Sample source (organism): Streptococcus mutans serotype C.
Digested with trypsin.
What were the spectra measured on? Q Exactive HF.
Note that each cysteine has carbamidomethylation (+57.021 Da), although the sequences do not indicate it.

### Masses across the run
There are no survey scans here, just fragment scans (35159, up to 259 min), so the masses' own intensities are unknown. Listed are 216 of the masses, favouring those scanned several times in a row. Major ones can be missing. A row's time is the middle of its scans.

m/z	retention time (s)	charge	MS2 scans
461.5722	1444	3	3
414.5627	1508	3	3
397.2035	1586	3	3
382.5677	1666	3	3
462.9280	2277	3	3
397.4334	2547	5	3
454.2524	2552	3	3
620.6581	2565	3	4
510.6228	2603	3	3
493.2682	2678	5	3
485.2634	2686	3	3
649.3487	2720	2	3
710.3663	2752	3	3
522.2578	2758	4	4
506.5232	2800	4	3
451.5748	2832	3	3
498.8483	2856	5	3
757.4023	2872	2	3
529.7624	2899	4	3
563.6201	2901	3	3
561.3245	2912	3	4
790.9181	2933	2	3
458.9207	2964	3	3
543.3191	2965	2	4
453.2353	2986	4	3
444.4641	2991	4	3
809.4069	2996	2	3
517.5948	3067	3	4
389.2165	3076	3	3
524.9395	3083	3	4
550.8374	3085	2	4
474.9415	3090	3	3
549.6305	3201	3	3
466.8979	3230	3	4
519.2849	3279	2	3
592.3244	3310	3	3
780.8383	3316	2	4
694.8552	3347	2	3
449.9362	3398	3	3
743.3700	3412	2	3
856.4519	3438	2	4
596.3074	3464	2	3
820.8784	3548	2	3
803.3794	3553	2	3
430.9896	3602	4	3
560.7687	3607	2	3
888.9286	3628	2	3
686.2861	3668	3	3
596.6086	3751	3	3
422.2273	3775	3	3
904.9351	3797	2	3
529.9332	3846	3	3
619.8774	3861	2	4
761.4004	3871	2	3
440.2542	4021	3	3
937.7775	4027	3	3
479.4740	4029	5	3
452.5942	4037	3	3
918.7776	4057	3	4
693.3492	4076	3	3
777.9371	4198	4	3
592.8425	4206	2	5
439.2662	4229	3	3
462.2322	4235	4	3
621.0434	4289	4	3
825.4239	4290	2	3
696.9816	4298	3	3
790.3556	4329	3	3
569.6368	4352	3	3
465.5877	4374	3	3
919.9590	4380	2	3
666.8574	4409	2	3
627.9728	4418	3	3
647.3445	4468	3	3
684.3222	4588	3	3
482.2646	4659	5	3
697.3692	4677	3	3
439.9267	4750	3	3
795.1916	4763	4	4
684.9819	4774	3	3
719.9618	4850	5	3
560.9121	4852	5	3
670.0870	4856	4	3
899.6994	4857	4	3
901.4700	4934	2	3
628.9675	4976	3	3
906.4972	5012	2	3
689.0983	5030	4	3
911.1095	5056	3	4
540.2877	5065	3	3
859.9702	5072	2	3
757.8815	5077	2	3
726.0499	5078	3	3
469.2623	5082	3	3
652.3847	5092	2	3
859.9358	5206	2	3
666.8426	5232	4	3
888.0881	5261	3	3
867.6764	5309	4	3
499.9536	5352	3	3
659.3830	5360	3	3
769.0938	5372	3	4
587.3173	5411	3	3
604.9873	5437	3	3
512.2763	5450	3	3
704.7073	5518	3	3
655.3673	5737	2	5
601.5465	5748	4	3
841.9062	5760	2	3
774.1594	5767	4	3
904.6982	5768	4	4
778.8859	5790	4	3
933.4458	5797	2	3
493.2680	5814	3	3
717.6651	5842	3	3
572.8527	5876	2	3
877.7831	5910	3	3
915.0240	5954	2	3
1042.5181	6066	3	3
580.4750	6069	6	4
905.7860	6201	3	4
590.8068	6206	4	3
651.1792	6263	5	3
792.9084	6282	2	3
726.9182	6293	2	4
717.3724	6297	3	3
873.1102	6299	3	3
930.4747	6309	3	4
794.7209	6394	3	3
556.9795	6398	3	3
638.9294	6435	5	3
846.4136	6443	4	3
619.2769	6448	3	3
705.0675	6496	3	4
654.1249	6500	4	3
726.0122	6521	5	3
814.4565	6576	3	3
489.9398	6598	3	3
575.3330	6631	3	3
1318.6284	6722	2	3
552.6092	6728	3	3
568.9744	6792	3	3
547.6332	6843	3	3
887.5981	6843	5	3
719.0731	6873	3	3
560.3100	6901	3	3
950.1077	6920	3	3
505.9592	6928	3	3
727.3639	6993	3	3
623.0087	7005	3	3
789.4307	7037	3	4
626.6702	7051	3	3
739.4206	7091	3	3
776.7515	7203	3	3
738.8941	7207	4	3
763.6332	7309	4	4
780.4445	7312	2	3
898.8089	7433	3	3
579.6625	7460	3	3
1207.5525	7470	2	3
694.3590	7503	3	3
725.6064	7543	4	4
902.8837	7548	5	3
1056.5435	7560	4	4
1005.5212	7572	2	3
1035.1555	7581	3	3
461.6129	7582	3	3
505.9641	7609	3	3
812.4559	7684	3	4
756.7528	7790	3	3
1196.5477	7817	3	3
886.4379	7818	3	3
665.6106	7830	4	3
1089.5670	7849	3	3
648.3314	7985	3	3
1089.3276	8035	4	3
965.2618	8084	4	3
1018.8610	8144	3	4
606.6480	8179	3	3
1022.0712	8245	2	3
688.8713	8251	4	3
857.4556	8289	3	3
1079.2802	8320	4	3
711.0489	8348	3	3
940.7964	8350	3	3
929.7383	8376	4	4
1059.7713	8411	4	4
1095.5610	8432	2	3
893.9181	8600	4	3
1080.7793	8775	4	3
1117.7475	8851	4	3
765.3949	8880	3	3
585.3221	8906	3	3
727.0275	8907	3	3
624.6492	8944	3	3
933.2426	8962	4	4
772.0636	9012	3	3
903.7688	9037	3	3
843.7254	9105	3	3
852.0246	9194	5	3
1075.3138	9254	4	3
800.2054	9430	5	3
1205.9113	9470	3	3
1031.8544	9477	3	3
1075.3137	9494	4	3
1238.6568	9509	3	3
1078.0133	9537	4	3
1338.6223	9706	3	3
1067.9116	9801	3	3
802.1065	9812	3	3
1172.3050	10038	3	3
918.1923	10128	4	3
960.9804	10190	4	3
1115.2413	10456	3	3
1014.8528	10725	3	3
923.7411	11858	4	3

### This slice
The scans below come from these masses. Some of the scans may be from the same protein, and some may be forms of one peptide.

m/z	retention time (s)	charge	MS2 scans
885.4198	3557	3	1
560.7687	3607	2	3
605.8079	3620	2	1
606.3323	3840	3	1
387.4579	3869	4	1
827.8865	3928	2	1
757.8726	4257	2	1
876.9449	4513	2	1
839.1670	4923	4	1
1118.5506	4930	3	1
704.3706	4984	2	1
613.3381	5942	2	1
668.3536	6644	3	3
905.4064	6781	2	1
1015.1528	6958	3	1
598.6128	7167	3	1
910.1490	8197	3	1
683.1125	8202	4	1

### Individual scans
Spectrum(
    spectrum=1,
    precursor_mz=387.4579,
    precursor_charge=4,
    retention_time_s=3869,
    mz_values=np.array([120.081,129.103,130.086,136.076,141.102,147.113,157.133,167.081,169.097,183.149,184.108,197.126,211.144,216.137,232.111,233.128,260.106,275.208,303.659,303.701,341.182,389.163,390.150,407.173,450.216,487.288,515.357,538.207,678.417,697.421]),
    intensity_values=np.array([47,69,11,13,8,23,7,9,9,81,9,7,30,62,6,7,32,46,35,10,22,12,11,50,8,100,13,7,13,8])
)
Best match: QMFMQLAPIPDKK
ID confidence: 99%
Assignments: y1 at 147.11, y2 at 275.21, y4 at 487.29, y6 at 697.42, b2 at 260.11, b3 at 407.17, y1-18 at 129.10, y1-17 at 130.09, b3-18 at 389.16, b3-17 at 390.15, a2 at 232.11, int(AP-28) at 141.10, int(AP) at 169.10, int(PI-28) at 183.15, int(PI) at 211.14, int(PDK) at 341.18, imm F at 120.08

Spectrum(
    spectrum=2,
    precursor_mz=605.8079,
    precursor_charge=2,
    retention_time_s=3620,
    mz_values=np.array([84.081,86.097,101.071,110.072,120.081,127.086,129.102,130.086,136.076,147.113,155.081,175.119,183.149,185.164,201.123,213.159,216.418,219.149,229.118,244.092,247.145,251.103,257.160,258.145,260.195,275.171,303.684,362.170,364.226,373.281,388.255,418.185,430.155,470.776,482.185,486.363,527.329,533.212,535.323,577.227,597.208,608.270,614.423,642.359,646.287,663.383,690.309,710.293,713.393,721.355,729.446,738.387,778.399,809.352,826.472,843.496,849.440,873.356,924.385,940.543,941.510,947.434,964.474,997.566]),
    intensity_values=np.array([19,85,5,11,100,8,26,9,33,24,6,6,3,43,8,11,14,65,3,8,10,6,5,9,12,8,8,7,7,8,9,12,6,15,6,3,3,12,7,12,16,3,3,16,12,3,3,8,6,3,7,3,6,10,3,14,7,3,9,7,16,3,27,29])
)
Best match: FVDADQFIQK
ID confidence: 99%
Assignments: y1 at 147.11, y2 at 275.17, y3 at 388.26, y4 at 535.32, y5 at 663.38, y7 at 849.44, y8 at 964.47, b2 at 247.15, b3 at 362.17, y1-18 at 129.10, y1-17 at 130.09, y2-18 at 257.16, y2-17 at 258.15, a2 at 219.15, int(DQ) at 244.09, int(DADQ) at 430.16, imm K-17 at 84.08, imm L/I at 86.10, imm Q at 101.07, imm F at 120.08
Probably co-isolated: RKEIDLADYLDM(+15.99)CR/3 at m/z 605.29, with y1 at 175.12, y3 at 482.19, b4 at 527.33, y4 at 597.21, b5 at 642.36, y5 at 710.29, b7 at 826.47, y6 at 873.36

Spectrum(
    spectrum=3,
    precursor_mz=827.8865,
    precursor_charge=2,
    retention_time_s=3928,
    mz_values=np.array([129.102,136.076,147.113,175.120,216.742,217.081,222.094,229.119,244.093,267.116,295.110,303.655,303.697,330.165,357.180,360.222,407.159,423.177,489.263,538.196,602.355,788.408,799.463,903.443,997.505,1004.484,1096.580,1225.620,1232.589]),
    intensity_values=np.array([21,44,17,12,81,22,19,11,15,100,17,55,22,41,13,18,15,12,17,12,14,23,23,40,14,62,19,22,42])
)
Best match: MYQDLTDADIEAAAK
ID confidence: 99%
Assignments: y1 at 147.11, y4 at 360.22, y5 at 489.26, y6 at 602.36, y8 at 788.41, y9 at 903.44, y10 at 1004.48, y12 at 1232.59, b2 at 295.11, b3 at 423.18, b4 at 538.20, y1-18 at 129.10, a2 at 267.12, int(TD) at 217.08, int(DL) at 229.12, int(QD) at 244.09, int(DLT) at 330.17, imm Y at 136.08

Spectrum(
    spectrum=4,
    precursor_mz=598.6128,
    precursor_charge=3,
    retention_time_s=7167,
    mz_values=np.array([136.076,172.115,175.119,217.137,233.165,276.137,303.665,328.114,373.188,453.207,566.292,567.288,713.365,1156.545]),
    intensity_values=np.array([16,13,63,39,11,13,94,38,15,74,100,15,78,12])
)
Best match: MIQFSPDDFFIYDR
ID confidence: 90%
Assignments: y1 at 175.12, y3 at 453.21, y4 at 566.29, y5 at 713.37, b3 at 373.19, a2 at 217.14, int(PDD) at 328.11, imm Y at 136.08

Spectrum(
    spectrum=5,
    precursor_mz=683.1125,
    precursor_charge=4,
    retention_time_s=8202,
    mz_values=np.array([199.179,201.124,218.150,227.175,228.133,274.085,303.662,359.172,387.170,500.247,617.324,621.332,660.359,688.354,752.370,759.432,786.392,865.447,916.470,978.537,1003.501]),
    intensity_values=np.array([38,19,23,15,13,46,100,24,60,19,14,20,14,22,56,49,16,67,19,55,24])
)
Best match: ILILDEATANIDSETEQLVQNSLAK with an M+1 precursor
ID confidence: 55%
Assignments: y2 at 218.15, y6 at 660.36, y7 at 759.43, b2 at 227.18, y2-17 at 201.12, a2 at 199.18

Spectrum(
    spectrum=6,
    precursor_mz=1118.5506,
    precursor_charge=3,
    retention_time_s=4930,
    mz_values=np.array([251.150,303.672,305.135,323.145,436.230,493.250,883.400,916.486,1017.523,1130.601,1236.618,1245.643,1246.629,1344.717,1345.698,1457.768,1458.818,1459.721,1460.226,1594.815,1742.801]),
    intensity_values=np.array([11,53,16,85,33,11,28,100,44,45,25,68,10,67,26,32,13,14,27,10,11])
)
Best match: NAHIGFNEPGTAFSSQTHLVDLTPSTIAANSR
ID confidence: 90%
Assignments: y9 at 916.49, y10 at 1017.52, y11 at 1130.60, y12 at 1245.64, y13 at 1344.72, y14 at 1457.77, y28^2 at 1459.72, b3 at 323.15, b4 at 436.23, b5 at 493.25, b8 at 883.40, b3-18 at 305.14, b17-17 at 1742.80, int(HI) at 251.15, y28^2 13C at 1460.23

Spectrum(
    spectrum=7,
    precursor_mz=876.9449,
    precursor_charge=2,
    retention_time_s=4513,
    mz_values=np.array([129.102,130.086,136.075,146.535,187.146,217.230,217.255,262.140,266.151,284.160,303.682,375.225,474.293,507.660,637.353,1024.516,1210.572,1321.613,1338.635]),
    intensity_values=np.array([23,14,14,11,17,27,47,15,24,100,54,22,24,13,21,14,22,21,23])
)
Best match: LSTIQDANCIYVLDK
ID confidence: 99%
Assignments: y2 at 262.14, y3 at 375.23, y4 at 474.29, y5 at 637.35, y8 at 1024.52, y10 at 1210.57, y11 at 1338.64, y1-18 at 129.10, y1-17 at 130.09, y11-17 at 1321.61, b3-18 at 284.16, imm Y at 136.08

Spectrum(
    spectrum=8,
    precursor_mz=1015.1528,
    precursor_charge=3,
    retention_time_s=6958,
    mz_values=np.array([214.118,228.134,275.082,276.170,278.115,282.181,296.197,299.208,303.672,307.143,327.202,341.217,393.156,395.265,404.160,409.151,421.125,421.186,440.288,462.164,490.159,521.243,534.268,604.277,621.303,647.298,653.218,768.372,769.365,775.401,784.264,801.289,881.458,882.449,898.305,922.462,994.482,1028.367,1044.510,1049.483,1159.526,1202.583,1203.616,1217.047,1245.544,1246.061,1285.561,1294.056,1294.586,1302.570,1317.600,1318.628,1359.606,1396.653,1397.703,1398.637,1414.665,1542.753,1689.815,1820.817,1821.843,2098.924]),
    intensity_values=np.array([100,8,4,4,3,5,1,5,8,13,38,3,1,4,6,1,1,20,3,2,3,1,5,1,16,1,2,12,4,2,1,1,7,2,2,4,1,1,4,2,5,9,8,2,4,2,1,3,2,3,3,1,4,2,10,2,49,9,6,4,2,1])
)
Best match: VNIINGN(+0.98)GYYNMFKPDGTYLFSINCK
ID confidence: 95%
Assignments: y2 at 307.14, y3 at 421.19, y4 at 534.27, y5 at 621.30, y6 at 768.37, y7 at 881.46, y8 at 1044.51, y10 at 1202.58, y11 at 1317.60, y12 at 1414.67, y13 at 1542.75, y14 at 1689.82, y17^2 at 1049.48, y19^2 at 1159.53, y20^2 at 1217.05, y21^2 at 1245.54, y22^2 at 1302.57, b2 at 214.12, b3 at 327.20, b4 at 440.29, y3-17 at 404.16, y5-17 at 604.28, y12-18 at 1396.65, y22-17^2 at 1294.06, a3 at 299.21, int(NI) at 228.13, int(NC) at 275.08, int(FK) at 276.17, int(YN) at 278.12, int(NII) at 341.22, int(NMF) at 393.16, int(YNM) at 409.15, int(PDGTYL) at 647.30

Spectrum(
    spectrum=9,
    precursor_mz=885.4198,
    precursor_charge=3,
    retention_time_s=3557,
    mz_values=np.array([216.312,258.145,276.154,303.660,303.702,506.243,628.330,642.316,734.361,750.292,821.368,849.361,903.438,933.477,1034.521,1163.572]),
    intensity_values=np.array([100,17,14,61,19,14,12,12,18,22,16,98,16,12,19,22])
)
Best match: KDEFDDVPLSDTQETAKLDTEEK with an M+1 precursor
ID confidence: 85%
Assignments: y2 at 276.15, y4 at 506.24, y6 at 734.36, y8 at 933.48, y9 at 1034.52, y10 at 1163.57, b6 at 750.29, b7 at 849.36, y2-18 at 258.15, a7 at 821.37

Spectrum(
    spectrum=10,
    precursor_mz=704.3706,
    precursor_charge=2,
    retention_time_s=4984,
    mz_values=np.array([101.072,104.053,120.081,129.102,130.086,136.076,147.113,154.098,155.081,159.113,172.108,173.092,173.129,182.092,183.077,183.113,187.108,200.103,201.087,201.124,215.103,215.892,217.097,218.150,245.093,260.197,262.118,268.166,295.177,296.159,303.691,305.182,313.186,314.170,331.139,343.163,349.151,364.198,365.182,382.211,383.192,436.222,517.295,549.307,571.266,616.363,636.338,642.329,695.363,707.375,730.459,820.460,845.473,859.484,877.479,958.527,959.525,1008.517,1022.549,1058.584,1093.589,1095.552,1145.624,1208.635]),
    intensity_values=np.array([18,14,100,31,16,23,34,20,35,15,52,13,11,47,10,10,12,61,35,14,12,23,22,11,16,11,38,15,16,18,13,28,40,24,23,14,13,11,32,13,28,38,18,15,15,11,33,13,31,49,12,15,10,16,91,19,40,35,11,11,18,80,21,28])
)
Best match: QAISMGLASIMSAK
ID confidence: 99%
Assignments: y1 at 147.11, y2 at 218.15, y3 at 305.18, y4 at 436.22, y5 at 549.31, y6 at 636.34, y7 at 707.38, y8 at 820.46, y9 at 877.48, y10 at 1008.52, y11 at 1095.55, y12 at 1208.64, b2 at 200.10, b3 at 313.19, y1-18 at 129.10, y1-17 at 130.09, y2-17 at 201.12, b2-18 at 182.09, b2-17 at 183.08, b3-18 at 295.18, b3-17 at 296.16, b4-18 at 382.21, b4-17 at 383.19, a1 at 101.07, a2 at 172.11, precursor-18^2 at 695.36, imm M at 104.05

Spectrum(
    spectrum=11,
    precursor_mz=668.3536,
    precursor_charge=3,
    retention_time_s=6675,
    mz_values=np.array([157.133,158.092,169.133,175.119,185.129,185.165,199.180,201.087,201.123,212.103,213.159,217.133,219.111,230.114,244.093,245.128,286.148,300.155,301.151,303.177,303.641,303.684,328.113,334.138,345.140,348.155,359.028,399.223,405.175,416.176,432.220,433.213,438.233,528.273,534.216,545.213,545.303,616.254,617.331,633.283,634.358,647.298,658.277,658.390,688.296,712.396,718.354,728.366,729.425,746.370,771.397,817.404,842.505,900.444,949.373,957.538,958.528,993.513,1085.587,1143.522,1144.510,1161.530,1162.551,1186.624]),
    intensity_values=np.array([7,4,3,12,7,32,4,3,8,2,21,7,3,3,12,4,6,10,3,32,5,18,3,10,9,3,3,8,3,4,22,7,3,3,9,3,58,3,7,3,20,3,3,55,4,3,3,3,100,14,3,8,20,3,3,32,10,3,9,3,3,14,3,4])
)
Best match: VLADFAEATQDIAIIEQR
ID confidence: 99%
Assignments: y1 at 175.12, y2 at 303.18, y3 at 432.22, y4 at 545.30, y5 at 658.39, y6 at 729.43, y7 at 842.51, y8 at 957.54, y9 at 1085.59, y10 at 1186.62, b2 at 213.16, b4 at 399.22, b6 at 617.33, b7 at 746.37, b8 at 817.40, b11 at 1161.53, y1-17 at 158.09, y2-17 at 286.15, y6-17 at 712.40, b5-18 at 528.27, b7-18 at 728.37, b9-18 at 900.44, b11-18 at 1143.52, b11-17 at 1144.51, a2 at 185.17, int(LA-28) at 157.13, int(LA) at 185.13, int(AE) at 201.09, int(TQ-18) at 212.10, int(FA) at 219.11, int(TQ) at 230.11, int(QD) at 244.09, int(LAD) at 300.16, int(ATQ) at 301.15, int(ADF) at 334.14, int(TQD) at 345.14, int(FAE) at 348.16, int(ADFA) at 405.18, int(ATQD) at 416.18

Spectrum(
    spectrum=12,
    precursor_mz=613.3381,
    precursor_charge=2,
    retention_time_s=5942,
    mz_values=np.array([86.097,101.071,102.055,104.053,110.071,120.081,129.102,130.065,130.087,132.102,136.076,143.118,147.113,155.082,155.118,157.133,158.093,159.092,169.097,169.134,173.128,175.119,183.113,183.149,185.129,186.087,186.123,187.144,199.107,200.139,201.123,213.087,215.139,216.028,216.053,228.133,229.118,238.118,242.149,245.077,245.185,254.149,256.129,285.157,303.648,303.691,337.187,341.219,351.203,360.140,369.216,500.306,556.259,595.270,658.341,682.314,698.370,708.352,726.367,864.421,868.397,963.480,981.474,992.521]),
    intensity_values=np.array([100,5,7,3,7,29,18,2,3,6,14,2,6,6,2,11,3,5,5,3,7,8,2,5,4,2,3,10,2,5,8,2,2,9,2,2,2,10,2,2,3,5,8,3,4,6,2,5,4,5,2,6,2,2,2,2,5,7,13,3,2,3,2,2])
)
Best match: GPVTEEIPASIL
ID confidence: 70%
Assignments: y1 at 132.10, y2 at 245.19, y5 at 500.31, b2 at 155.08, b3 at 254.15, b7 at 726.37, b10 at 981.47, b4-18 at 337.19, b6-18 at 595.27, b7-18 at 708.35, b10-18 at 963.48, a7 at 698.37, int(PAS-18) at 238.12, int(PAS) at 256.13, int(TEE) at 360.14, int(PVTEE) at 556.26, imm L/I at 86.10, imm E at 102.06

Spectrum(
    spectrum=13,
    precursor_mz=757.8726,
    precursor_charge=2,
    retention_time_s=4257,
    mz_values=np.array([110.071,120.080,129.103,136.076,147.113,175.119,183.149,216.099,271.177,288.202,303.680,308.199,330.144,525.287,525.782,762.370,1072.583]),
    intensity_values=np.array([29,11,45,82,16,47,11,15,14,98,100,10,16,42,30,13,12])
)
Best match: unidentified

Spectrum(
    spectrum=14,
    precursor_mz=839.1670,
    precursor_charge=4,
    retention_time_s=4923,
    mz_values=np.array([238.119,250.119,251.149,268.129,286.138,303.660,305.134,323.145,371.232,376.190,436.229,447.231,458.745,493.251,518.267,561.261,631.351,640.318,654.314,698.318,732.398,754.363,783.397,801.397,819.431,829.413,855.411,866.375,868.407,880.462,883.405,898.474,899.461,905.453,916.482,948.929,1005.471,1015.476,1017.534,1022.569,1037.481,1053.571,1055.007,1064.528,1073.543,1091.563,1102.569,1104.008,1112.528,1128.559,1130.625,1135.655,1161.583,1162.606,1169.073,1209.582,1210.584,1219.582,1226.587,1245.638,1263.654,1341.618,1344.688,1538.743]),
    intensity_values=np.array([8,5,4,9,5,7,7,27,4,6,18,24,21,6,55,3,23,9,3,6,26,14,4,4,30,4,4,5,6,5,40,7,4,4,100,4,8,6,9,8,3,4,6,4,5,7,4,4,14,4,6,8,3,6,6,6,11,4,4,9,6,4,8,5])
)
Same neutral mass as scan 6, at another charge and at about the same time. The peaks in common include scan 6's b3, b4, b5, b8, y9, y10, y11 and y12.
Best match: NAHIGFNEPGTAFSSQTHLVDLTPSTIAANSR
ID confidence: 99%
Assignments: y3 at 376.19, y4 at 447.23, y5 at 518.27, y6 at 631.35, y7 at 732.40, y8 at 819.43, y9 at 916.48, y9^2 at 458.75, y10 at 1017.53, y11 at 1130.63, y12 at 1245.64, y26^3 at 905.45, b3 at 323.15, b4 at 436.23, b5 at 493.25, b6 at 640.32, b7 at 754.36, b8 at 883.41, b10 at 1037.48, b18^2 at 948.93, b19^2 at 1005.47, b20^2 at 1055.01, b21^2 at 1112.53, b22^2 at 1169.07, b23^2 at 1219.58, y9-18 at 898.47, y9-17 at 899.46, y20-17^2 at 1064.53, b3-18 at 305.13, b8-17 at 866.38, b11-17^2 at 561.26, b21-17^2 at 1104.01, b23-18^2 at 1210.58, a8 at 855.41, int(HI) at 251.15, int(TPS-18) at 268.13, int(TPS) at 286.14

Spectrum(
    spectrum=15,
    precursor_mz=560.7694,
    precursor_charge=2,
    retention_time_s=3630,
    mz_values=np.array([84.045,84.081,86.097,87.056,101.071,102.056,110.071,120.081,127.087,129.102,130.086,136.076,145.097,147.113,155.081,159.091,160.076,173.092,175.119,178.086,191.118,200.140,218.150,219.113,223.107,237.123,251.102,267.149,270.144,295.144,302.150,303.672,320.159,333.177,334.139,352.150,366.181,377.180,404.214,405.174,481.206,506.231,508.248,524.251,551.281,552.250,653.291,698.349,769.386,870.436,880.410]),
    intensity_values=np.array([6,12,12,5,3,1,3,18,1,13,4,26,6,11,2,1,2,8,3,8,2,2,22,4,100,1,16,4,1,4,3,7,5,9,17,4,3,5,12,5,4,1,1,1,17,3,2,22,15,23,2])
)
Best match: SYTAFFADAK
ID confidence: 99%
Assignments: y1 at 147.11, y2 at 218.15, y3 at 333.18, y4 at 404.21, y5 at 551.28, y6 at 698.35, y7 at 769.39, y8 at 870.44, b2 at 251.10, b3 at 352.15, y1-18 at 129.10, y1-17 at 130.09, y2-18 at 200.14, y9-18^2 at 508.25, b3-18 at 334.14, b4-18 at 405.17, a2 at 223.11, precursor-17^2 at 552.25, int(TA-28) at 145.10, int(TA-18) at 155.08, int(TA) at 173.09, int(AF-28) at 191.12, int(AF) at 219.11, int(FF-28) at 267.15, int(FF) at 295.14, int(TAF-18) at 302.15, int(TAF) at 320.16, int(AFF) at 366.18, int(FFAD) at 481.21, imm K-17 at 84.08, imm F at 120.08, imm Y at 136.08

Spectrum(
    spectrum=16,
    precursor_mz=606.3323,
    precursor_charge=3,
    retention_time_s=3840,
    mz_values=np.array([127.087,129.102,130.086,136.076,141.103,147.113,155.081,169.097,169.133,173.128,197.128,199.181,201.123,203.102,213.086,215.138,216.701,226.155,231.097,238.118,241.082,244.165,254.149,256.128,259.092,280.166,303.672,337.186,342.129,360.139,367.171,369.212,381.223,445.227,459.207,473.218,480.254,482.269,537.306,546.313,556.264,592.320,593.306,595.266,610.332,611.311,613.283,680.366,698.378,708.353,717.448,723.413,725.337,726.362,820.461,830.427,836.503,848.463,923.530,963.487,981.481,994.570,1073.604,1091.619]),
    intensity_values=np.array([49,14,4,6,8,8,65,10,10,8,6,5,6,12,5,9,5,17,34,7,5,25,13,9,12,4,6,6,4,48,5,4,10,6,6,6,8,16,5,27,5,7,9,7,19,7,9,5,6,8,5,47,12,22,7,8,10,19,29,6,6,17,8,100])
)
Best match: GPVTEEIPASILQTHPK
ID confidence: 99%
Assignments: y1 at 147.11, y2 at 244.17, y3 at 381.22, y4 at 482.27, y5 at 610.33, y6 at 723.41, y7 at 836.50, y8 at 923.53, y9 at 994.57, y10 at 1091.62, y10^2 at 546.31, b2 at 155.08, b3 at 254.15, b6 at 613.28, b7 at 726.36, b10 at 981.48, y1-18 at 129.10, y1-17 at 130.09, y5-18 at 592.32, y5-17 at 593.31, y10-18 at 1073.60, y10-18^2 at 537.31, b4-18 at 337.19, b6-18 at 595.27, b7-18 at 708.35, a2 at 127.09, a3 at 226.16, int(PA-28) at 141.10, int(PA) at 169.10, int(PV-28) at 169.13, int(VT-28) at 173.13, int(PV) at 197.13, int(VT) at 201.12, int(TE-28) at 203.10, int(TE-18) at 213.09, int(TE) at 231.10, int(PAS-18) at 238.12, int(EE-18) at 241.08, int(PAS) at 256.13, int(EE) at 259.09, int(TEE-18) at 342.13, int(TEE) at 360.14, int(QTH) at 367.17, int(IPAS) at 369.21, int(VTEE) at 459.21, int(LQTH) at 480.25, int(PVTEE) at 556.26

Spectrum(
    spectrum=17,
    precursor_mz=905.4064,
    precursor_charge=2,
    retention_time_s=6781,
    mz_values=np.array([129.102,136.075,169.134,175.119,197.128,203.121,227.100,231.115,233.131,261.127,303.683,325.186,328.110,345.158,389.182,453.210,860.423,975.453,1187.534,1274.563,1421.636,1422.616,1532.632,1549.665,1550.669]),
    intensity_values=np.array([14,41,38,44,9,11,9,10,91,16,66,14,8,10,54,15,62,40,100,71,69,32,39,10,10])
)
Best match: M(+15.99)IQFSPDDFFIYDR
ID confidence: 90%
Assignments: y1 at 175.12, y3 at 453.21, y6 at 860.42, y7 at 975.45, y9 at 1187.53, y10 at 1274.56, y11 at 1421.64, y12 at 1549.67, b2 at 261.13, b3 at 389.18, b2-64 at 197.13, b3-64 at 325.19, a2 at 233.13, imm Y at 136.08, y12 13C at 1550.67

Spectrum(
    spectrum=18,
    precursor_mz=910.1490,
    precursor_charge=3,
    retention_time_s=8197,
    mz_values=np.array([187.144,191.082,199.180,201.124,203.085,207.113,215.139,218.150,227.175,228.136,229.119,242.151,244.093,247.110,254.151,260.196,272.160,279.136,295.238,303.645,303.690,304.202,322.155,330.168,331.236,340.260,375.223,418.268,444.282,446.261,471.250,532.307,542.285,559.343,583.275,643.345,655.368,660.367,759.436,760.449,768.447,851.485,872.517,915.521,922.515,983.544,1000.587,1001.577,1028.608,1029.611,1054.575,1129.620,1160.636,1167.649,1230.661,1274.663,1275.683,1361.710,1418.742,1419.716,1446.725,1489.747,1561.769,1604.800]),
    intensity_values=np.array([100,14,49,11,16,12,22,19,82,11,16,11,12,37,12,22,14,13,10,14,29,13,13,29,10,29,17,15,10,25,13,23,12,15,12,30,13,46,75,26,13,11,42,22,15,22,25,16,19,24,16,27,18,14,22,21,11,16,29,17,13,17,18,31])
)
Best match: ILILDEATANIDSETEQLVQNSLAK
ID confidence: 99%
Assignments: y2 at 218.15, y3 at 331.24, y4 at 418.27, y5 at 532.31, y6 at 660.37, y7 at 759.44, y8 at 872.52, y9 at 1000.59, y10 at 1129.62, y11 at 1230.66, y13 at 1446.73, y14 at 1561.77, b2 at 227.18, b3 at 340.26, b7 at 768.45, b10 at 1054.58, b11 at 1167.65, y2-17 at 201.12, y6-17 at 643.35, y9-17 at 983.54, b8-18 at 851.49, b9-18 at 922.52, a2 at 199.18, int(NI) at 228.14, int(LD) at 229.12, int(QL) at 242.15, int(SLA-18) at 254.15, int(SLA) at 272.16
Probably co-isolated: TIDAGSNMLDQLLADLK/2 at m/z 909.47, with b2 at 215.14, y2 at 260.20, b3 at 330.17, y3 at 375.22, y4 at 446.26, y5 at 559.34

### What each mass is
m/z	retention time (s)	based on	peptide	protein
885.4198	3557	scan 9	KDEFDDVPLSDTQETAKLDTEEK with an M+1 precursor	mapZ
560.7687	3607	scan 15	SYTAFFADAK	mapZ
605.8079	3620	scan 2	FVDADQFIQK	ABC transporter, ATP-binding protein (Q8DVG5)
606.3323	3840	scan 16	GPVTEEIPASILQTHPK	nagB
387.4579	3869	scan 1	QMFMQLAPIPDKK	infC
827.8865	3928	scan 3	MYQDLTDADIEAAAK	ABC transporter, ATP-binding protein (Q8DVG5)
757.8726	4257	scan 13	unlabelled	-
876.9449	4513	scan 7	LSTIQDANCIYVLDK	ABC transporter, ATP-binding protein (Q8DVG5)
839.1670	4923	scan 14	NAHIGFNEPGTAFSSQTHLVDLTPSTIAANSR	nagB
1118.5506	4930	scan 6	NAHIGFNEPGTAFSSQTHLVDLTPSTIAANSR	nagB
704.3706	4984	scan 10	QAISMGLASIMSAK	nagB
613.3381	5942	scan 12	GPVTEEIPASIL (uncertain)	nagB, if the peptide is right
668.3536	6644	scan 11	VLADFAEATQDIAIIEQR	infC
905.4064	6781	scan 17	M(+15.99)IQFSPDDFFIYDR	DUF4352 domain-containing protein (A0AAX1K3J3)
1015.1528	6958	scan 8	VNIINGN(+0.98)GYYNMFKPDGTYLFSINCK	mapZ
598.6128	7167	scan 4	MIQFSPDDFFIYDR	DUF4352 domain-containing protein (A0AAX1K3J3)
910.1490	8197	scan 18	ILILDEATANIDSETEQLVQNSLAK	ABC transporter, ATP-binding protein (Q8DVG5)
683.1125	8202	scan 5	ILILDEATANIDSETEQLVQNSLAK with an M+1 precursor (uncertain)	ABC transporter, ATP-binding protein (Q8DVG5), if the peptide is right

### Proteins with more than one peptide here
- Scans 1 and 11: 2 peptides of Translation initiation factor IF-3 (infC, Q8DV22). These scans cover residues 140-157 and 164-176 of its 176 residues.
- Scans 2, 3, 7 and 18: 4 peptides of ABC transporter, ATP-binding protein (SMU_525, Q8DVG5). These scans cover residues 437-461, 497-521 and 535-549 of its 580 residues. Scan 5 may belong here too.
- Scans 6, 10, 14 and 16: 3 peptides of Glucosamine-6-phosphate deaminase (nagB, Q8DV70). These scans cover residues 128-159, 170-183 and 204-220 of its 233 residues. Scan 12 may belong here too.
- Scans 8, 9 and 15: 3 peptides of Mid-cell-anchored protein Z (mapZ, Q8DVK9). These scans cover residues 116-138, 230-239 and 479-504 of its 521 residues.